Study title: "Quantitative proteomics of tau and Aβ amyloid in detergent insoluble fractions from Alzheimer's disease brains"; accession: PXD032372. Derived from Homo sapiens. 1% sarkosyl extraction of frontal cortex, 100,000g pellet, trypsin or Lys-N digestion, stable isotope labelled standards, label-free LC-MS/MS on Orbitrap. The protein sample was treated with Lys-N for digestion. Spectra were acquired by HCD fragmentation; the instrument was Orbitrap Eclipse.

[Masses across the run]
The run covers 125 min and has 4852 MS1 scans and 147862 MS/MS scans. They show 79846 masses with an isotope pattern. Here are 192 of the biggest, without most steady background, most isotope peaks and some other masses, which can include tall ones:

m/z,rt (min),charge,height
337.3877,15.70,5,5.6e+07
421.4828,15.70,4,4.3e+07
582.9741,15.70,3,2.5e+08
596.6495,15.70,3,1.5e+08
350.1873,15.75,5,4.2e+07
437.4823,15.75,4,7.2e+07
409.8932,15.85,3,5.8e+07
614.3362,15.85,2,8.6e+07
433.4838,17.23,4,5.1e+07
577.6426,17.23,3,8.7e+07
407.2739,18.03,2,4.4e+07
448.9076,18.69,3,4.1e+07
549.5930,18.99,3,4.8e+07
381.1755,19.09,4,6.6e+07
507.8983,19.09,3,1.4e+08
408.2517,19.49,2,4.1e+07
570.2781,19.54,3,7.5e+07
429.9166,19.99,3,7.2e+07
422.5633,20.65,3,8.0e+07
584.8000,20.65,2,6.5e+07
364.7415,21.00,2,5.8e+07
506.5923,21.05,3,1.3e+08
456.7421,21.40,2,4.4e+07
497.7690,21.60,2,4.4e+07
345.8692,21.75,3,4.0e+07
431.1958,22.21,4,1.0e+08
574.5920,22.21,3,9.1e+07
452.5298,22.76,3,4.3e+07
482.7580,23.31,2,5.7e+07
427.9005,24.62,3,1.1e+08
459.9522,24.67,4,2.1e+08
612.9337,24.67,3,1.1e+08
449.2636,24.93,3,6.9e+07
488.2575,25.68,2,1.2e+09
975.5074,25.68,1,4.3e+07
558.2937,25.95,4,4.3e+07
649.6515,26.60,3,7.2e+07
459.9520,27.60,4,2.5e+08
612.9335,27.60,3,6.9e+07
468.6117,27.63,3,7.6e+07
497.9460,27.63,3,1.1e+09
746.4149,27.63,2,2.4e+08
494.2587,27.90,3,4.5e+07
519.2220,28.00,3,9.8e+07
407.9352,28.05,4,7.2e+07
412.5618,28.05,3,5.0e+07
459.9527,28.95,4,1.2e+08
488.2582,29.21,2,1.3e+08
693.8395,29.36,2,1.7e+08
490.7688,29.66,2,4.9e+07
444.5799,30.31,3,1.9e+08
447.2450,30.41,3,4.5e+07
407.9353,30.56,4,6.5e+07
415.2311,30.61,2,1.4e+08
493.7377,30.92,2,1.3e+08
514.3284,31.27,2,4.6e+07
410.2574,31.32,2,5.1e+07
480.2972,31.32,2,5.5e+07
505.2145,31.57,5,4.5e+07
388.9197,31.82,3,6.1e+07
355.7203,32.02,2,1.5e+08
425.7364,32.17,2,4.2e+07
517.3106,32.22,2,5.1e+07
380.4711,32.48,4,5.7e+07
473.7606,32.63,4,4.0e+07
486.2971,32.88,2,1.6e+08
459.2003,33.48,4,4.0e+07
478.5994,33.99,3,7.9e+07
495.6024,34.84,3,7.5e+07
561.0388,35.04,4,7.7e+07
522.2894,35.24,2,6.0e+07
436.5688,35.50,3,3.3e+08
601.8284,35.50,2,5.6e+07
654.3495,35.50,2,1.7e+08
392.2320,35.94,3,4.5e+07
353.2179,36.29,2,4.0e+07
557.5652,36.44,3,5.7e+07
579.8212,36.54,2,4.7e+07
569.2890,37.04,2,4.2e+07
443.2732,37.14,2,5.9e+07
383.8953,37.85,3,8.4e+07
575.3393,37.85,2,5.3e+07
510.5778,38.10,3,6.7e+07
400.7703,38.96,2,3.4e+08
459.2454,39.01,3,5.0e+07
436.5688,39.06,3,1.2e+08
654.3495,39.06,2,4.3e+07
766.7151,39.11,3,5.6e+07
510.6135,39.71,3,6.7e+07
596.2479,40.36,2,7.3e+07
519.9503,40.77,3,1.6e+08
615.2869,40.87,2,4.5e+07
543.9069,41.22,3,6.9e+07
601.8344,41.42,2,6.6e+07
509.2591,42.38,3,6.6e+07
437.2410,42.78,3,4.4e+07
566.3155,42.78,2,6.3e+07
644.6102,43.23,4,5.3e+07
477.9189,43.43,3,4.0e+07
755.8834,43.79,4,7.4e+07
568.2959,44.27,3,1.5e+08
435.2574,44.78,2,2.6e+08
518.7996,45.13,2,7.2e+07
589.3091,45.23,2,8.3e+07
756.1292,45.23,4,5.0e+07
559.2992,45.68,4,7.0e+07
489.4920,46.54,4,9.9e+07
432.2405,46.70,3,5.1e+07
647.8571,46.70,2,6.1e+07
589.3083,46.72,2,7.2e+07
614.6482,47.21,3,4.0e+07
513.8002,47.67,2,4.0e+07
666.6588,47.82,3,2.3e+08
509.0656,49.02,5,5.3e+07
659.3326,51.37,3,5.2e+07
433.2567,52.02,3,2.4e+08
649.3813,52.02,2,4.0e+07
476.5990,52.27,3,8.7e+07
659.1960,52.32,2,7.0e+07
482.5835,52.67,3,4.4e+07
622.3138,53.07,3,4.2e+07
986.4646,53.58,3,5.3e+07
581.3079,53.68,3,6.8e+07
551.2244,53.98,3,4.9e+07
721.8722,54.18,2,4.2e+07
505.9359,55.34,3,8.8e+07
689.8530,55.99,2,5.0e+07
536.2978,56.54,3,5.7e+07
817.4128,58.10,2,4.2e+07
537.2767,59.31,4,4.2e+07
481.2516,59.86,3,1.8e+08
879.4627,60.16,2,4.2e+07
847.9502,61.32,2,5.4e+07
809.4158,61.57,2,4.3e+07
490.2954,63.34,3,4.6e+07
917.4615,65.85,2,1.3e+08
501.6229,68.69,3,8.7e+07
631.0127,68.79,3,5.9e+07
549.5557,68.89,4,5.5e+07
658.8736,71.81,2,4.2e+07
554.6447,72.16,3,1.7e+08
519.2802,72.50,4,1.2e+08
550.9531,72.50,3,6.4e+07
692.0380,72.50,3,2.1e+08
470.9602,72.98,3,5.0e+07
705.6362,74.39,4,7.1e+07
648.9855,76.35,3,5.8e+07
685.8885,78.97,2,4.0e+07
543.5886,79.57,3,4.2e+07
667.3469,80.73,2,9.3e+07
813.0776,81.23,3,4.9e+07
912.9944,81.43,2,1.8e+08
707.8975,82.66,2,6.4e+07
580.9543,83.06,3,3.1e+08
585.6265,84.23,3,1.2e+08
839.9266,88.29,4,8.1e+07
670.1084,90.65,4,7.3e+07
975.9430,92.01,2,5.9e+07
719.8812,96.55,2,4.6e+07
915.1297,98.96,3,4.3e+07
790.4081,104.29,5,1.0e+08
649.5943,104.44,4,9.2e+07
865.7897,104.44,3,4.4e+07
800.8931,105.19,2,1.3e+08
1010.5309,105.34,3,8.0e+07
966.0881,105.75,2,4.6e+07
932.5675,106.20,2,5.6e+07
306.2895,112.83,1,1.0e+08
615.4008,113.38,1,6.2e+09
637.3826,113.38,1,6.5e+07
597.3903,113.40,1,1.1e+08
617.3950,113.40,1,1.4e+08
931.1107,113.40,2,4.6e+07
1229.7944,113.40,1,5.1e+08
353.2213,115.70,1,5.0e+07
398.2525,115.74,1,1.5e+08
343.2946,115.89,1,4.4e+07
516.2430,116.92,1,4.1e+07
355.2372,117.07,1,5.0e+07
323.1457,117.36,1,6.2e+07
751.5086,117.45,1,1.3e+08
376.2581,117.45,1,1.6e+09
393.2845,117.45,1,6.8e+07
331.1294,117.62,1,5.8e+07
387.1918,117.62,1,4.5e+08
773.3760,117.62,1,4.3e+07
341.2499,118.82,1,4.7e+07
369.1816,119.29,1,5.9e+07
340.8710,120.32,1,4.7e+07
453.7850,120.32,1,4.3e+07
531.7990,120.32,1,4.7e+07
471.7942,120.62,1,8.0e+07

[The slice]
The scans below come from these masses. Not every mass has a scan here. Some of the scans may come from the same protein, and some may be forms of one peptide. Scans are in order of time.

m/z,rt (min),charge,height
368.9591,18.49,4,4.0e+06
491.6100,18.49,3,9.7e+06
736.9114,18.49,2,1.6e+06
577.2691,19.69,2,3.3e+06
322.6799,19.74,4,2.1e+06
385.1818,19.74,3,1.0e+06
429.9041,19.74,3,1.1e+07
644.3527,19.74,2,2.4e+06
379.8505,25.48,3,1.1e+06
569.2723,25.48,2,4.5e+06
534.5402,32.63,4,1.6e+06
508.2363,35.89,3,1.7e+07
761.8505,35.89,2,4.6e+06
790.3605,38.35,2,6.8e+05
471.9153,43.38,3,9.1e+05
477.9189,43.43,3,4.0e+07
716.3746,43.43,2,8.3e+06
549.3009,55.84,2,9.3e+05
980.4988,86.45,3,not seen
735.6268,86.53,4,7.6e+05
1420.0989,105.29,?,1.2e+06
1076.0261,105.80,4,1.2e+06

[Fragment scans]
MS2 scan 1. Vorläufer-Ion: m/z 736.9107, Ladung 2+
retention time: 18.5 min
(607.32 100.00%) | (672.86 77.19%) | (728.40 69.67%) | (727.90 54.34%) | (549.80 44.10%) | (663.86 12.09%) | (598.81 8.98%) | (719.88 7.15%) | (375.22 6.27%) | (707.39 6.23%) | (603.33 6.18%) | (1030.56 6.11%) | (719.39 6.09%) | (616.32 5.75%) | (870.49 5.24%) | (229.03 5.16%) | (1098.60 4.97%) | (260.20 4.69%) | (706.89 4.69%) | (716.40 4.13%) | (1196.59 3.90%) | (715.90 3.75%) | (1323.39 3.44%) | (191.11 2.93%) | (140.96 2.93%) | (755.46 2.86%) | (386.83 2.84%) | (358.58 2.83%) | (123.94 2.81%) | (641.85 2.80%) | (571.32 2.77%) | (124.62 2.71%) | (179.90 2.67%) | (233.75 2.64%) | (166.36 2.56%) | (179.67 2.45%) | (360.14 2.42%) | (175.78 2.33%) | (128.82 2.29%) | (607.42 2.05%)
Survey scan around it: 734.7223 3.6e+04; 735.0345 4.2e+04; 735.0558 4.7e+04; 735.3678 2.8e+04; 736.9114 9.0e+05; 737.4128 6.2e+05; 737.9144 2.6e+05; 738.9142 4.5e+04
Ranking:
  KGKERRDLDDLK (99%)
Source protein: Sodium/potassium-transporting ATPase subunit alpha-3 (ATP1A3, P13637)
Interpreted peaks: 260.20 y2 | 375.22 y3 | 549.80 b9^2 | 598.81 b10-17^2 | 603.33 y5 | 607.32 b10^2 | 663.86 b11^2 | 672.86 y11^2 | 727.90 prec-18^2 | 728.40 prec-17^2 | 755.46 b6 | 870.49 b7 | 1030.56 y8 | 1098.60 b9 | 1196.59 b10-17

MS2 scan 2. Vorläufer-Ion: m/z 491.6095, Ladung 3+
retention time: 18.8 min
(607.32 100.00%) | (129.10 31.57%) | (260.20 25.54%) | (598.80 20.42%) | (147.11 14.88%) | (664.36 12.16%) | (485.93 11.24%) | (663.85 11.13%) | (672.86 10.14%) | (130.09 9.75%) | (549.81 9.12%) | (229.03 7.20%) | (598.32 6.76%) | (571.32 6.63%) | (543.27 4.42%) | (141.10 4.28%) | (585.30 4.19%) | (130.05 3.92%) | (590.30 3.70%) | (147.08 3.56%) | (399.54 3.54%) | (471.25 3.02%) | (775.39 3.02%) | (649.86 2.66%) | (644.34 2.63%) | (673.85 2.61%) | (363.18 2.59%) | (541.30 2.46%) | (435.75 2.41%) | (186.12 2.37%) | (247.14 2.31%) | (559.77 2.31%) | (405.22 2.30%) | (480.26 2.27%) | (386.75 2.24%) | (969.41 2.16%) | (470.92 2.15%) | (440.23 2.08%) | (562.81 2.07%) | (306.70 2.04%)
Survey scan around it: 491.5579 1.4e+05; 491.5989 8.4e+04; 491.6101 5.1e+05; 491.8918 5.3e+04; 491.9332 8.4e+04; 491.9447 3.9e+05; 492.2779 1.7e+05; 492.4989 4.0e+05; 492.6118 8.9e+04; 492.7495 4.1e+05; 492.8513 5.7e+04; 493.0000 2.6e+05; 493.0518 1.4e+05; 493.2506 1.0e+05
Same neutral mass as scan 1, at another charge and at about the same time. The peaks in common include that scan's b9^2, b10^2, b11^2, y2 and y11^2.
Ranking:
  KGKERRDLDDLK (99%)
Source protein: Sodium/potassium-transporting ATPase subunit alpha-3 (ATP1A3, P13637)
Interpreted peaks: 129.10 y1-18 | 130.09 y1-17 | 147.11 y1 | 186.12 b2 | 260.20 y2 | 435.75 b7^2 | 485.93 prec-17^3 | 541.30 b9-17^2 | 549.81 b9^2 | 598.32 b10-18^2 | 598.80 b10-17^2 | 607.32 b10^2 | 644.34 y10^2 | 663.85 b11^2 | 664.36 y11-17^2 | 672.86 y11^2

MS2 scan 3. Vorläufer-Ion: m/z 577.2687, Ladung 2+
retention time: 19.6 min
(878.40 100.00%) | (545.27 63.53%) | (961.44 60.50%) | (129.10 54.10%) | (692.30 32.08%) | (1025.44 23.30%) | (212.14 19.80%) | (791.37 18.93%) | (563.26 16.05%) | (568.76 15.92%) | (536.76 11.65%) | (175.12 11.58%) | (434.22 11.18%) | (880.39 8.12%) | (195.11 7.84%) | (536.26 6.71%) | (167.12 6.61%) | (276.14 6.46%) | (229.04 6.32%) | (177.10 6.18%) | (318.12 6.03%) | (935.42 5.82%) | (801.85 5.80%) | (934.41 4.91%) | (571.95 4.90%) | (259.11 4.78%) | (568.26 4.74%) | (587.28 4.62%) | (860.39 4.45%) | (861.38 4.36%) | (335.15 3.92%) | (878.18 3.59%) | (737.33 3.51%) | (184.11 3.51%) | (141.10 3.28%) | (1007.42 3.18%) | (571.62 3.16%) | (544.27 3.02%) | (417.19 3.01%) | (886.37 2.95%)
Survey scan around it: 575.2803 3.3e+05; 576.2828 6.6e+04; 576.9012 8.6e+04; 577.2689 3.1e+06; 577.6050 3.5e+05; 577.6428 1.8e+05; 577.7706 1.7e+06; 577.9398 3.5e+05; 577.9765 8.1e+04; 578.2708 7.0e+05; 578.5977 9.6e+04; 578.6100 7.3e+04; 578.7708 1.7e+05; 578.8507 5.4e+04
Ranking:
  KM[+15.9949]SVEEVC[+57.0215]R (99%)
Source protein: Sodium/potassium-transporting ATPase subunit alpha-3 (ATP1A3, P13637)
Interpreted peaks: 175.12 y1 | 212.14 b2-64 | 259.11 b2-17 | 276.14 b2 | 318.12 y2-17 | 335.15 y2 | 417.19 y3-17 | 434.22 y3 | 545.27 prec-64^2 | 563.26 y4 | 568.26 prec-18^2 | 568.76 prec-17^2 | 692.30 y5 | 791.37 y6 | 860.39 y7-18 | 861.38 y7-17 | 878.40 y7 | 961.44 y8-64 | 1007.42 y8-18 | 1025.44 y8

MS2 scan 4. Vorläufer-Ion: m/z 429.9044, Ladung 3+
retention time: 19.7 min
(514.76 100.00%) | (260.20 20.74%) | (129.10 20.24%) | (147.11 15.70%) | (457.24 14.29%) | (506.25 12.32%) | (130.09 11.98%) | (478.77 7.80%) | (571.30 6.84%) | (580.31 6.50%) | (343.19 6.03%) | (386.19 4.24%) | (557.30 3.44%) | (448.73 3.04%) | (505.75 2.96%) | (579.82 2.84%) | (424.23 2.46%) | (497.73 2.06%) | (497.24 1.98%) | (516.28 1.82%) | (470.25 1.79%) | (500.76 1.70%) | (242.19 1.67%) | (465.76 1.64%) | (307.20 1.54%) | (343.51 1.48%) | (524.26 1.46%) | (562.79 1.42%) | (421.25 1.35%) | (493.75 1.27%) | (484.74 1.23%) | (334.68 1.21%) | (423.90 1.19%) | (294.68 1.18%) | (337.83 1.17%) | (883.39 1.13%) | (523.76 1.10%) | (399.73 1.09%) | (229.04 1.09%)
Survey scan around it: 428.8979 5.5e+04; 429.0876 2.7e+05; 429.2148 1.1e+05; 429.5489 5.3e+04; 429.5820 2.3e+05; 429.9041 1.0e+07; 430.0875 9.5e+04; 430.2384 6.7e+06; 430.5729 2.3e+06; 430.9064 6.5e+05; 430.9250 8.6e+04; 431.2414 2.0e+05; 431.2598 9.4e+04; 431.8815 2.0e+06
Against scan 2, the neutral mass is about 185.12 Da lighter. Recurring here: that scan's y1 and y2. Shifted by that mass, divided by the ion's charge: scan 2's b7^2 to 343.19 (b5^2 here), b9^2 to 457.24 (b7^2 here), b10^2 to 514.76 (b8^2 here), b11^2 to 571.30 (b9^2 here), y11^2 to 580.31 (y9^2 here).
Ranking:
  KERRDLDDLK (99%)
Source protein: Sodium/potassium-transporting ATPase subunit alpha-3 (ATP1A3, P13637)
Interpreted peaks: 129.10 y1-18 | 130.09 y1-17 | 147.11 y1 | 242.19 y2-18 | 260.20 y2 | 334.68 b5-17^2 | 343.19 b5^2 | 399.73 b6^2 | 423.90 prec-18^3 | 424.23 prec-17^3 | 448.73 b7-17^2 | 457.24 b7^2 | 505.75 b8-18^2 | 506.25 b8-17^2 | 514.76 b8^2 | 562.79 b9-17^2 | 571.30 b9^2 | 580.31 y9^2

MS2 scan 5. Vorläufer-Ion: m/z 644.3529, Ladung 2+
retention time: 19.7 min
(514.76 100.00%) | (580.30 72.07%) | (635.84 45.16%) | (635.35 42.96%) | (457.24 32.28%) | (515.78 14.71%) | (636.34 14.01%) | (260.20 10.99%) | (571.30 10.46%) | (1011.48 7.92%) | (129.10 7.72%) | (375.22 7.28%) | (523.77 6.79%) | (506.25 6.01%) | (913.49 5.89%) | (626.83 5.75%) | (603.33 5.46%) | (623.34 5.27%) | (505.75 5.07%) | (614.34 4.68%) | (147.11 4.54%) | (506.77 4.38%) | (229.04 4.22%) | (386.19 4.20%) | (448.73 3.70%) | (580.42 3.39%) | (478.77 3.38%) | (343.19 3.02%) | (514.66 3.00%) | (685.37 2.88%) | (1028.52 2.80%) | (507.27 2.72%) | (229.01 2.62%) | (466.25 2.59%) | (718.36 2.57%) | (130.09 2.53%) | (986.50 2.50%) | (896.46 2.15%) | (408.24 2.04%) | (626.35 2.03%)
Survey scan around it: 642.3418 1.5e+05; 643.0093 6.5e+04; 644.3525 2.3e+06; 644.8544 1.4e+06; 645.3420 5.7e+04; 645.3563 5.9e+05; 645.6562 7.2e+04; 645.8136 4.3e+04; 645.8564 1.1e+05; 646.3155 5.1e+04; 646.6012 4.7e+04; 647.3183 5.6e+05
The same neutral mass as scan 4, in a different charge state and at about the same time. Shared peaks include scan 4's b5^2, b7^2, b8^2, b9^2, y1, y2 and y9^2.
Ranking:
  KERRDLDDLK (99%)
Source protein: Sodium/potassium-transporting ATPase subunit alpha-3 (ATP1A3, P13637)
Interpreted peaks: 129.10 y1-18 | 130.09 y1-17 | 147.11 y1 | 260.20 y2 | 343.19 b5^2 | 375.22 y3 | 448.73 b7-17^2 | 457.24 b7^2 | 505.75 b8-18^2 | 506.25 b8-17^2 | 506.77 y8-18^2 | 507.27 y8-17^2 | 514.76 b8^2 | 515.78 y8^2 | 571.30 b9^2 | 580.30 y9^2 | 603.33 y5 | 635.35 prec-18^2 | 635.84 prec-17^2 | 685.37 b5 | 718.36 y6 | 896.46 b7-17 | 913.49 b7 | 1011.48 b8-17 | 1028.52 b8

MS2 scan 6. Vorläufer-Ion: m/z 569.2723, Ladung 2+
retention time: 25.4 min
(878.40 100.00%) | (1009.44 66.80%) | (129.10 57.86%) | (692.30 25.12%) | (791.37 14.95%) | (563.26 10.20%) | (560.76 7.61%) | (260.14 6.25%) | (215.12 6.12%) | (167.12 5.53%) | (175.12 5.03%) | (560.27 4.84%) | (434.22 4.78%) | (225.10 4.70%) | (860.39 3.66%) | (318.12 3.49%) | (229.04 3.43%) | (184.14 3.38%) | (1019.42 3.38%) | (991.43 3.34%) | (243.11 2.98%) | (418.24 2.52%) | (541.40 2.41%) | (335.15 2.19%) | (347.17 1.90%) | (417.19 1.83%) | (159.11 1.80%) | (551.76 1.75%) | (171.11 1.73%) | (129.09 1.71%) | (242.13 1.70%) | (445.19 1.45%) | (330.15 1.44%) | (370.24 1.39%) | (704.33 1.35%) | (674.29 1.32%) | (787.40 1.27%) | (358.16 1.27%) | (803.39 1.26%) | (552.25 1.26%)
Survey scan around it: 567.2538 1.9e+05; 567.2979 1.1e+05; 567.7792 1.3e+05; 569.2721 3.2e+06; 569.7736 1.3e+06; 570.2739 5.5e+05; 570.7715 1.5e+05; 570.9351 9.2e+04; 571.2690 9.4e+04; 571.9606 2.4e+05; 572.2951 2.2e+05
Against scan 3, the neutral mass is about 15.99 Da lighter. Recurring here: that scan's y1, y2, y3, y4, y5, y6 and y7. Shifted by that mass: scan 3's b2 to 260.14, y8 to 1009.44.
Ranking:
  KMSVEEVC[+57.0215]R (99%)
Source protein: Sodium/potassium-transporting ATPase subunit alpha-3 (ATP1A3, P13637)
Interpreted peaks: 175.12 y1 | 242.13 b2-18 | 243.11 b2-17 | 260.14 b2 | 318.12 y2-17 | 330.15 b3-17 | 335.15 y2 | 347.17 b3 | 358.16 int(VEE) | 417.19 y3-17 | 434.22 y3 | 445.19 int(SVEE) | 560.27 prec-18^2 | 560.76 prec-17^2 | 563.26 y4 | 674.29 y5-18 | 692.30 y5 | 704.33 b6 | 791.37 y6 | 803.39 b7 | 860.39 y7-18 | 878.40 y7 | 991.43 y8-18 | 1009.44 y8

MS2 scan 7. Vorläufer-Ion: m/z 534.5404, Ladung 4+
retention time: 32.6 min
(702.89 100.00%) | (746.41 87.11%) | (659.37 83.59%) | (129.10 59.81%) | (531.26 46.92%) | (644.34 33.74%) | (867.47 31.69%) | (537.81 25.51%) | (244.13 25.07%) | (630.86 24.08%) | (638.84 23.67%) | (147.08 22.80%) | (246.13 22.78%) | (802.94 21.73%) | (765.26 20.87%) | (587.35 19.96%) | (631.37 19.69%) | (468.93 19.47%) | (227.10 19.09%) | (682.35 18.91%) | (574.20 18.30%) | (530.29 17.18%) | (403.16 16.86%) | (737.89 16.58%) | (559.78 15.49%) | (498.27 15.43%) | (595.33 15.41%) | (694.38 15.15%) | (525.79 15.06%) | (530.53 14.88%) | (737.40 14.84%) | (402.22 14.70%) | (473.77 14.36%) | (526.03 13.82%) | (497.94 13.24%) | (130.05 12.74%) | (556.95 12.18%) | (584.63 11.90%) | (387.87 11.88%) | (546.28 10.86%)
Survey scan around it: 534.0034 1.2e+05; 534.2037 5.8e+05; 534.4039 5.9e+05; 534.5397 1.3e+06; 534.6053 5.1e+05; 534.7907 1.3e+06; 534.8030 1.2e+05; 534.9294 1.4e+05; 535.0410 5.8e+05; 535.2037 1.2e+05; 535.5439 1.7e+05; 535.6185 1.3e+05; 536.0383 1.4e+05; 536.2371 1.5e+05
Ranking:
  KC[+57.0215]IELSSGSVKLMRERNK (99%)
Source protein: Sodium/potassium-transporting ATPase subunit alpha-3 (ATP1A3, P13637)
Interpreted peaks: 129.10 y1-18 | 244.13 y2-17 | 402.22 b3 | 403.16 int(C[+57.0215]IE) | 468.93 y12^3 | 473.77 y7^2 | 497.94 y13^3 | 498.27 y13^3 13C | 530.29 prec-17^4 | 531.26 b4 | 537.81 y8^2 | 587.35 y9^2 | 630.86 y10^2 | 644.34 b5 | 659.37 y11^2 | 694.38 y12-17^2 | 702.89 y12^2 | 737.40 y13-18^2 | 737.89 y13-17^2 | 746.41 y13^2 | 802.94 y14^2 | 867.47 y15^2

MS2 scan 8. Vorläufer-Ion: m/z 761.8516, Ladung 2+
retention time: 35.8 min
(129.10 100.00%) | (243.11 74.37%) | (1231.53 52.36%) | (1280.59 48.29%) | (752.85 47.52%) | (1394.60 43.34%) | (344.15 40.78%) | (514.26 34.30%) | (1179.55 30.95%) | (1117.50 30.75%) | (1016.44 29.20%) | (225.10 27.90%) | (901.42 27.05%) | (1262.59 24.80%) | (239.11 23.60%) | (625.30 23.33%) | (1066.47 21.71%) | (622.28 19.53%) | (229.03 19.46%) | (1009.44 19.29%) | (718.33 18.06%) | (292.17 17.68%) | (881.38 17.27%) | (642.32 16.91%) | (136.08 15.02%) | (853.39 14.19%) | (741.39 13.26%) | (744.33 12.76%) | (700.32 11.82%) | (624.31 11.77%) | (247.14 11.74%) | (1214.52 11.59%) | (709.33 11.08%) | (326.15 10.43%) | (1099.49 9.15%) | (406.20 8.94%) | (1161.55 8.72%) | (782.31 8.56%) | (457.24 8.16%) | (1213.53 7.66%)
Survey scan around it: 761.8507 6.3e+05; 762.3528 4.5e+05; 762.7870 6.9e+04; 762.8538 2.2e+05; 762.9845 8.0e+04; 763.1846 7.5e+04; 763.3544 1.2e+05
Ranking:
  KYNTDC[+57.0215]VQGLTHS (99%)
Source protein: Sodium/potassium-transporting ATPase subunit alpha-3 (ATP1A3, P13637)
Interpreted peaks: 136.08 immonium Y | 225.10 y2-18 | 239.11 int(TH) | 243.11 y2 | 292.17 b2 | 326.15 y3-18 | 344.15 y3 | 406.20 b3 | 457.24 y4 | 514.26 y5 | 622.28 b5 | 624.31 y6-18 | 625.30 y6-17 | 642.32 y6 | 700.32 b12-18^2 | 709.33 b12^2 | 741.39 y7 | 752.85 prec-18^2 | 782.31 b6 | 853.39 a7 | 881.38 b7 | 901.42 y8 | 1009.44 b8 | 1016.44 y9 | 1066.47 b9 | 1099.49 y10-18 | 1117.50 y10 | 1161.55 b10-18 | 1179.55 b10 | 1213.53 y11-18 | 1214.52 y11-17 | 1231.53 y11 | 1262.59 b11-18 | 1280.59 b11 | 1394.60 y12

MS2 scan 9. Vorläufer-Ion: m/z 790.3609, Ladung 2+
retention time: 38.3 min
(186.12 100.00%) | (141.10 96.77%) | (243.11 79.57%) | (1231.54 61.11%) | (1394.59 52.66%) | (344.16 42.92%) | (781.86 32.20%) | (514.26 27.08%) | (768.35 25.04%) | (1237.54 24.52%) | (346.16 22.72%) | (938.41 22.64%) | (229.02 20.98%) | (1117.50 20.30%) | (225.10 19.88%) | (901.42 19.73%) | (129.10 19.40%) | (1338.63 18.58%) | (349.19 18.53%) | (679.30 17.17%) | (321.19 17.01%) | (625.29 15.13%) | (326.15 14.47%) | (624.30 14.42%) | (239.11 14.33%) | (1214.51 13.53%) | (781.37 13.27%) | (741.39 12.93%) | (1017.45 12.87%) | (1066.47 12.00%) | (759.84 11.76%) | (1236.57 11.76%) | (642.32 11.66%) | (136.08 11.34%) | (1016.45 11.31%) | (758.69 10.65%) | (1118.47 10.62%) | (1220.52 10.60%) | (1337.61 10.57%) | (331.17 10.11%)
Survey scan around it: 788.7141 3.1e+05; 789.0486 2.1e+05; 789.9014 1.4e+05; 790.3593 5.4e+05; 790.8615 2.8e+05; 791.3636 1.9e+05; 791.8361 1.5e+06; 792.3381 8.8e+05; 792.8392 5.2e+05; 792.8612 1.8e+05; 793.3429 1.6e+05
Relative to scan 8, this peptide measures about 57.02 Da heavier. Shared peaks include that scan's y5, y6, y7, y8, y9, y10, y11 and y12. Moved by the same mass: scan 8's b2 to 349.19, b5 to 679.30, b7 to 938.41, b8 to 1066.47, b10 to 1236.57.
Ranking:
  [+57.0215]-KYNTDC[+57.0215]VQGLTHS (85%)
Source protein: Sodium/potassium-transporting ATPase subunit alpha-3 (ATP1A3, P13637)
Interpreted peaks: 136.08 immonium Y | 186.12 b1 | 225.10 y2-18 | 239.11 int(TH) | 243.11 y2 | 321.19 a2 | 326.15 y3-18 | 331.17 b2-18 | 344.16 y3 | 349.19 b2 | 514.26 y5 | 624.30 y6-18 | 625.29 y6-17 | 642.32 y6 | 679.30 b5 | 741.39 y7 | 781.37 prec-18^2 | 781.86 prec-17^2 | 901.42 y8 | 938.41 b7 | 1016.45 y9 | 1017.45 y9 13C | 1066.47 b8 | 1117.50 y10 | 1214.51 y11-17 | 1231.54 y11 | 1236.57 b10 | 1337.61 b11 | 1394.59 y12

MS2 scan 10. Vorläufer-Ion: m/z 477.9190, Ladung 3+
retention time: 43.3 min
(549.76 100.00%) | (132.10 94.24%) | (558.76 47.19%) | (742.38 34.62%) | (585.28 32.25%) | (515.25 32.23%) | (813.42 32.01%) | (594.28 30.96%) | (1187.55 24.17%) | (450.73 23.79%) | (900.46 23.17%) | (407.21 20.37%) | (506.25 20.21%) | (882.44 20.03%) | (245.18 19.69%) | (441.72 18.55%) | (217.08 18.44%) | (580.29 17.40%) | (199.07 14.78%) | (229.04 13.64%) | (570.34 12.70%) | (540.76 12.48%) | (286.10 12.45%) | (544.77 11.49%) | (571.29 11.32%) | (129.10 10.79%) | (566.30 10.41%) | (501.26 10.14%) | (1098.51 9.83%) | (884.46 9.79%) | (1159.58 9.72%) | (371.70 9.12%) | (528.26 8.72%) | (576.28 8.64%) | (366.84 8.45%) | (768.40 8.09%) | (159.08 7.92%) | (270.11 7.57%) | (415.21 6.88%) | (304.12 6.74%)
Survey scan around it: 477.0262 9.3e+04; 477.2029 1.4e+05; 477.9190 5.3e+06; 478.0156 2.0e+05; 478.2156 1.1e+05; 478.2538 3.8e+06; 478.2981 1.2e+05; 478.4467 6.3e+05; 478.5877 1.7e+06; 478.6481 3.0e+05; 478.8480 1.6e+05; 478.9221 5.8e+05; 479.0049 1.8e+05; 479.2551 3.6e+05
Ranking:
  KRDVAGDASESALL (99%)
Source protein: Sodium/potassium-transporting ATPase subunit alpha-3 (ATP1A3, P13637)
Interpreted peaks: 132.10 y1 | 159.08 int(AS) | 199.07 int(SE-18) | 217.08 int(SE) | 245.18 y2 | 286.10 int(SES-18) | 304.12 int(SES) | 371.70 b7^2 | 407.21 b8^2 | 441.72 b9-18^2 | 450.73 b9^2 | 506.25 b10-18^2 | 515.25 b10^2 | 549.76 b11-18^2 | 558.76 b11^2 | 570.34 b5 | 585.28 b12-18^2 | 594.28 b12^2 | 742.38 b7 | 813.42 b8 | 882.44 b9-18 | 900.46 b9 | 1098.51 b11-18 | 1187.55 b12

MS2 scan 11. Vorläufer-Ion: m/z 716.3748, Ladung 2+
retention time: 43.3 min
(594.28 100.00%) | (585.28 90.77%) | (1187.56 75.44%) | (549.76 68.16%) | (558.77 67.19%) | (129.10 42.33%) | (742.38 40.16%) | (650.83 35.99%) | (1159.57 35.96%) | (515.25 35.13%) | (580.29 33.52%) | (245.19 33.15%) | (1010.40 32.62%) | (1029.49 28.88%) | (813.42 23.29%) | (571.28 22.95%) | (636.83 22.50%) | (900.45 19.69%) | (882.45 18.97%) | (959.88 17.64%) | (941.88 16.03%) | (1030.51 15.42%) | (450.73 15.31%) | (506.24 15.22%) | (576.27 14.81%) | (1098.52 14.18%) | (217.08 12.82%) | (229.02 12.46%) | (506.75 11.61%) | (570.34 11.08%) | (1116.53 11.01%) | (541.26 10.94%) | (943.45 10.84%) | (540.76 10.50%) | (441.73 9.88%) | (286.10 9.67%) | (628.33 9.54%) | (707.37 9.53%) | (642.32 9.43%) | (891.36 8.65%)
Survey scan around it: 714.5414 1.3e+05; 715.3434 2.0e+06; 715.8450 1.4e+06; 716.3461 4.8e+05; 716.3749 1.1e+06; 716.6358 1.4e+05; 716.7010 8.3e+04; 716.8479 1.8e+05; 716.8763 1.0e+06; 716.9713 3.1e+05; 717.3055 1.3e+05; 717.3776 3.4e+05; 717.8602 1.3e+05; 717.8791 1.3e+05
The same neutral mass as scan 10, in a different charge state and at about the same time. The peaks in common include scan 10's b8, b9, b9^2, b10^2, b11^2, b12, b12^2 and y2.
Ranking:
  KRDVAGDASESALL (99%)
Source protein: Sodium/potassium-transporting ATPase subunit alpha-3 (ATP1A3, P13637)
Interpreted peaks: 217.08 int(SE) | 245.19 y2 | 441.73 b9-18^2 | 450.73 b9^2 | 506.24 b10-18^2 | 515.25 b10^2 | 549.76 b11-18^2 | 558.77 b11^2 | 570.34 b5 | 585.28 b12-18^2 | 594.28 b12^2 | 642.32 b13-17^2 | 650.83 b13^2 | 707.37 prec-18^2 | 742.38 b7 | 813.42 b8 | 882.45 b9-18 | 900.45 b9 | 1029.49 b10 | 1098.52 b11-18 | 1116.53 b11 | 1159.57 a12 | 1187.56 b12

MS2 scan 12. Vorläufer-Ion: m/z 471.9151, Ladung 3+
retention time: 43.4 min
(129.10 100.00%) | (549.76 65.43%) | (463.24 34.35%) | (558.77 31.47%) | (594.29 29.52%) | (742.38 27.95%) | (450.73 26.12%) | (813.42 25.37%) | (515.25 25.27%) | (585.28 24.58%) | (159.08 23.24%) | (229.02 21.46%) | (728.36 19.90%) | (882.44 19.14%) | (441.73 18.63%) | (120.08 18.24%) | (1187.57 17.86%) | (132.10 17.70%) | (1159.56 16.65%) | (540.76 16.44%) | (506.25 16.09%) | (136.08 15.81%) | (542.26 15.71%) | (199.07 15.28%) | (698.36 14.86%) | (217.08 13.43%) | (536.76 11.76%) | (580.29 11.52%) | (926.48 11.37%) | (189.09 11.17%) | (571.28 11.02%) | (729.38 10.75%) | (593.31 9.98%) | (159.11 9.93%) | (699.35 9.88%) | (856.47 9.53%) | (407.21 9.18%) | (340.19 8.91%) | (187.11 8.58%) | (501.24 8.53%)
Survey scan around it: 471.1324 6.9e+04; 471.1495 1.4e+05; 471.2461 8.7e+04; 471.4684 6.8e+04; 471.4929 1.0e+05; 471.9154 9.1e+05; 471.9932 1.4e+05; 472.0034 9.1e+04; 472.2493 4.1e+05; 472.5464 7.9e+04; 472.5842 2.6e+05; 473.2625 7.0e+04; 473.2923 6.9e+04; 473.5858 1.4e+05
Ranking: unassigned

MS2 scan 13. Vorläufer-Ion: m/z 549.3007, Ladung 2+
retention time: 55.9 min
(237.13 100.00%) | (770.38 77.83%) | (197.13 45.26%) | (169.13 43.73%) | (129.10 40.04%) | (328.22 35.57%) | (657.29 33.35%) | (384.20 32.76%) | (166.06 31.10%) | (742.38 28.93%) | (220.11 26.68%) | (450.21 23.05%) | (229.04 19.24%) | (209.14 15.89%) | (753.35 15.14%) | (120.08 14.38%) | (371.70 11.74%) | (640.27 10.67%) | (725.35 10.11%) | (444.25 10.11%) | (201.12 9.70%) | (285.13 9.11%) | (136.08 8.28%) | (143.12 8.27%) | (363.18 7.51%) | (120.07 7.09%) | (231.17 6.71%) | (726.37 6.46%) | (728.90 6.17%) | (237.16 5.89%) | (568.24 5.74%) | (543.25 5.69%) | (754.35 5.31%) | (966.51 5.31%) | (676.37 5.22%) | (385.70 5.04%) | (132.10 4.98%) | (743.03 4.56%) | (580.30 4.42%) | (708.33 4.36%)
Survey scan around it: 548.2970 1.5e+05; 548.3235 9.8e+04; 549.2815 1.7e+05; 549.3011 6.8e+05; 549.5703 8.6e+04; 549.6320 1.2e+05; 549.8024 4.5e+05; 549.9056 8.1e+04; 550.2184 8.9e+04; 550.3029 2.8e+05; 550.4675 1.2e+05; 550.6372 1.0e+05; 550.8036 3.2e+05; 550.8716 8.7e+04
Ranking:
  KGGQD[+57.0215]NIPVL (65%)
Source protein: Sodium/potassium-transporting ATPase subunit alpha-3 (ATP1A3, P13637), if the peptide is right
Interpreted peaks: 132.10 y1 | 231.17 y2 | 328.22 y3 | 385.70 b7^2 | 543.25 b5 | 640.27 b6-17 | 657.29 b6 | 742.38 a7 | 753.35 b7-17 | 770.38 b7 | 966.51 b9

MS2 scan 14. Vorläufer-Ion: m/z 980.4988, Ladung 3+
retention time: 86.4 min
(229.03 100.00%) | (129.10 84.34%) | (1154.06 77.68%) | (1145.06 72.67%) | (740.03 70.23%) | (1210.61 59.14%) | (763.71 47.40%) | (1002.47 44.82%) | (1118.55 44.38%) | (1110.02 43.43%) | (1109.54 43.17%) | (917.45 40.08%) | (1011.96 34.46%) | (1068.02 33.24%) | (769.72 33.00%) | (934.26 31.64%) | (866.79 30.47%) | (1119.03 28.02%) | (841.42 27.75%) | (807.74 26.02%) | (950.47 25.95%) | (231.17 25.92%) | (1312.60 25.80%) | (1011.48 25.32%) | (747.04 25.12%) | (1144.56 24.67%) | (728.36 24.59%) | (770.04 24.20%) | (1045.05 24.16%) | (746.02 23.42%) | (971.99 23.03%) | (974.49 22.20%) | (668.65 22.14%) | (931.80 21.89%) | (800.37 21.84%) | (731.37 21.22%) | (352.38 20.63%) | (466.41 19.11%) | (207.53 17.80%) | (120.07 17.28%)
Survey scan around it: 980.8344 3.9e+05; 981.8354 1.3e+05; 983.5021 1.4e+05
Ranking:
  KAVVKTFHETLDC[+57.0215]C[+57.0215]GSSTLTALTTSVL (90%)
Source protein: CD81 antigen (CD81, P60033)
Interpreted peaks: 231.17 y2 | 917.45 b16^2 | 974.49 prec-18^3 | 1002.47 b18-18^2 | 1011.48 b18^2 | 1068.02 b19^2 | 1109.54 b20-18^2 | 1110.02 b20-17^2 | 1118.55 b20^2 | 1145.06 b21-18^2 | 1154.06 b21^2 | 1210.61 b22^2

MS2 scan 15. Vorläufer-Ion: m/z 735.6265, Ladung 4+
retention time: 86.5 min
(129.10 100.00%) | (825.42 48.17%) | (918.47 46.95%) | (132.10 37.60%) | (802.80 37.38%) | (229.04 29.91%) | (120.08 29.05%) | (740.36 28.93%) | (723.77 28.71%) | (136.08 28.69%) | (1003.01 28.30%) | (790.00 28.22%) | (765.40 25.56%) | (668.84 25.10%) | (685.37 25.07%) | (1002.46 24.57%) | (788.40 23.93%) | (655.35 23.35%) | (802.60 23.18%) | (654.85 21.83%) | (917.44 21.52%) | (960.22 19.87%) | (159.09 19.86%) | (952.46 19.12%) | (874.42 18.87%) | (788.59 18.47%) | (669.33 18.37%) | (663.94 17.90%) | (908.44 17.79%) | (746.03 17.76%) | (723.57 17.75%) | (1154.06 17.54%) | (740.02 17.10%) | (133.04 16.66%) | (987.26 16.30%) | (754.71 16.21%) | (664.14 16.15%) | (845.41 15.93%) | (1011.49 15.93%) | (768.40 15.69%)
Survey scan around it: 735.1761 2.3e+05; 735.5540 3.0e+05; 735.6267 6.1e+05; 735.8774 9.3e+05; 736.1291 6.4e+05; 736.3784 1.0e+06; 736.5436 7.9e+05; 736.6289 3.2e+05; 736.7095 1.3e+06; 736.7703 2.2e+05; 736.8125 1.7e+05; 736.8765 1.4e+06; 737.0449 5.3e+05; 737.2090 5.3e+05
The same neutral mass as scan 14, at another charge and at about the same time. Recurring here: scan 14's b16^2, b18^2 and b21^2.
Ranking:
  KAVVKTFHETLDC[+57.0215]C[+57.0215]GSSTLTALTTSVL (90%)
Source protein: CD81 antigen (CD81, P60033)
Interpreted peaks: 120.08 immonium F | 132.10 y1 | 133.04 immonium C(cam) | 685.37 b12^2 | 746.03 b20^3 | 765.40 b13^2 | 845.41 b14^2 | 908.44 b16-18^2 | 917.44 b16^2 | 952.46 b17-17^2 | 1002.46 b18-18^2 | 1011.49 b18^2 | 1154.06 b21^2

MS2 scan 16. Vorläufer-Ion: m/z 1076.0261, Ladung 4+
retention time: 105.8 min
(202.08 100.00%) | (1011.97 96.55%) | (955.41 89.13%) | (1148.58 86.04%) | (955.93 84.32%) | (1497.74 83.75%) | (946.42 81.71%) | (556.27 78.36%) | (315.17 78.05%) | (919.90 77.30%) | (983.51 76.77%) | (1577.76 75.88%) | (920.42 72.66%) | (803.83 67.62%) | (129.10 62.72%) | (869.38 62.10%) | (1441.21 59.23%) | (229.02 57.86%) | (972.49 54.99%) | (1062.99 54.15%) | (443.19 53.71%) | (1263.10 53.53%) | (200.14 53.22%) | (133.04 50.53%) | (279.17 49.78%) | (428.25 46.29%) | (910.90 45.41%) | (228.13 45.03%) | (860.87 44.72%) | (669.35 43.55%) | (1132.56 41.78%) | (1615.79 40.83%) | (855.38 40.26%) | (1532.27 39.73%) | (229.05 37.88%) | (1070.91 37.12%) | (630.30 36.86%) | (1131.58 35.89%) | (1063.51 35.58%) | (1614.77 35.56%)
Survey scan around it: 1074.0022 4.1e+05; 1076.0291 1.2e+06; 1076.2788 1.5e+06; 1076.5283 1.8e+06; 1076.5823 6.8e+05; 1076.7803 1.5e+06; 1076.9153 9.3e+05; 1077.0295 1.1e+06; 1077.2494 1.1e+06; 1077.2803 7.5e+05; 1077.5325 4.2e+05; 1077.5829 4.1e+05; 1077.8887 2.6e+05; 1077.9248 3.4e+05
Ranking:
  KTFHETLDC[+57.0215]C[+57.0215]GSSTLTALTTSVLKNNLC[+57.0215]PSGSNIISNLF (60%)
Source protein: CD81 antigen (CD81, P60033), if the peptide is right
Interpreted peaks: 133.04 immonium C(cam) | 279.17 y2 | 315.17 int(SNI) | 428.25 int(SNII) | 443.19 int(PSGSN) | 556.27 int(PSGSNI) | 803.83 b14-18^2 | 860.87 b15-17^2 | 869.38 b15^2 | 910.90 b16-18^2 | 919.90 b16^2 | 946.42 b17-18^2 | 955.41 b17^2 | 972.49 b8 | 1011.97 b18^2 | 1131.58 y11-17 | 1148.58 y11

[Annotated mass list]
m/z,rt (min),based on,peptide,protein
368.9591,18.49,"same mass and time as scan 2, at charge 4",KGKERRDLDDLK,ATP1A3
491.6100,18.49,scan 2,KGKERRDLDDLK,ATP1A3
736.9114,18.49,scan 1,KGKERRDLDDLK,ATP1A3
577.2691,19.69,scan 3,KM[+15.9949]SVEEVC[+57.0215]R,ATP1A3
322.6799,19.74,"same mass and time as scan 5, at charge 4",KERRDLDDLK,ATP1A3
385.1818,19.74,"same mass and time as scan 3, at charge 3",KM[+15.9949]SVEEVC[+57.0215]R,ATP1A3
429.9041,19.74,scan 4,KERRDLDDLK,ATP1A3
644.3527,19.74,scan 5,KERRDLDDLK,ATP1A3
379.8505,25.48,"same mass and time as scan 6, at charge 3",KMSVEEVC[+57.0215]R,ATP1A3
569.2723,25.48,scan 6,KMSVEEVC[+57.0215]R,ATP1A3
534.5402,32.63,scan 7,KC[+57.0215]IELSSGSVKLMRERNK,ATP1A3
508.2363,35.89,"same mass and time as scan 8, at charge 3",KYNTDC[+57.0215]VQGLTHS,ATP1A3
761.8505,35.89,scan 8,KYNTDC[+57.0215]VQGLTHS,ATP1A3
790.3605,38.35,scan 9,[+57.0215]-KYNTDC[+57.0215]VQGLTHS,ATP1A3
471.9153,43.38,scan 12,no label,-
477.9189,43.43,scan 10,KRDVAGDASESALL,ATP1A3
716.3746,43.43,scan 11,KRDVAGDASESALL,ATP1A3
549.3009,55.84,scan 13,KGGQD[+57.0215]NIPVL (uncertain),"ATP1A3, if the peptide is right"
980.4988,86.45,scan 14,KAVVKTFHETLDC[+57.0215]C[+57.0215]GSSTLTALTTSVL,CD81
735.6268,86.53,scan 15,KAVVKTFHETLDC[+57.0215]C[+57.0215]GSSTLTALTTSVL,CD81
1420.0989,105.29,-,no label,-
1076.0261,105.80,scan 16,KTFHETLDC[+57.0215]C[+57.0215]GSSTLTALTTSVLKNNLC[+57.0215]PSGSNIISNLF (uncertain),"CD81, if the peptide is right"

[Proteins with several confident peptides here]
- Scans 1, 2, 3, 4, 5, 6, 7, 8, 9, 10 and 11: 6 peptides of Sodium/potassium-transporting ATPase subunit alpha-3 (ATP1A3, P13637). These scans cover residues 15-26, 35-56 and 434-465 of its 1013 residues. Scan 13 may belong here too.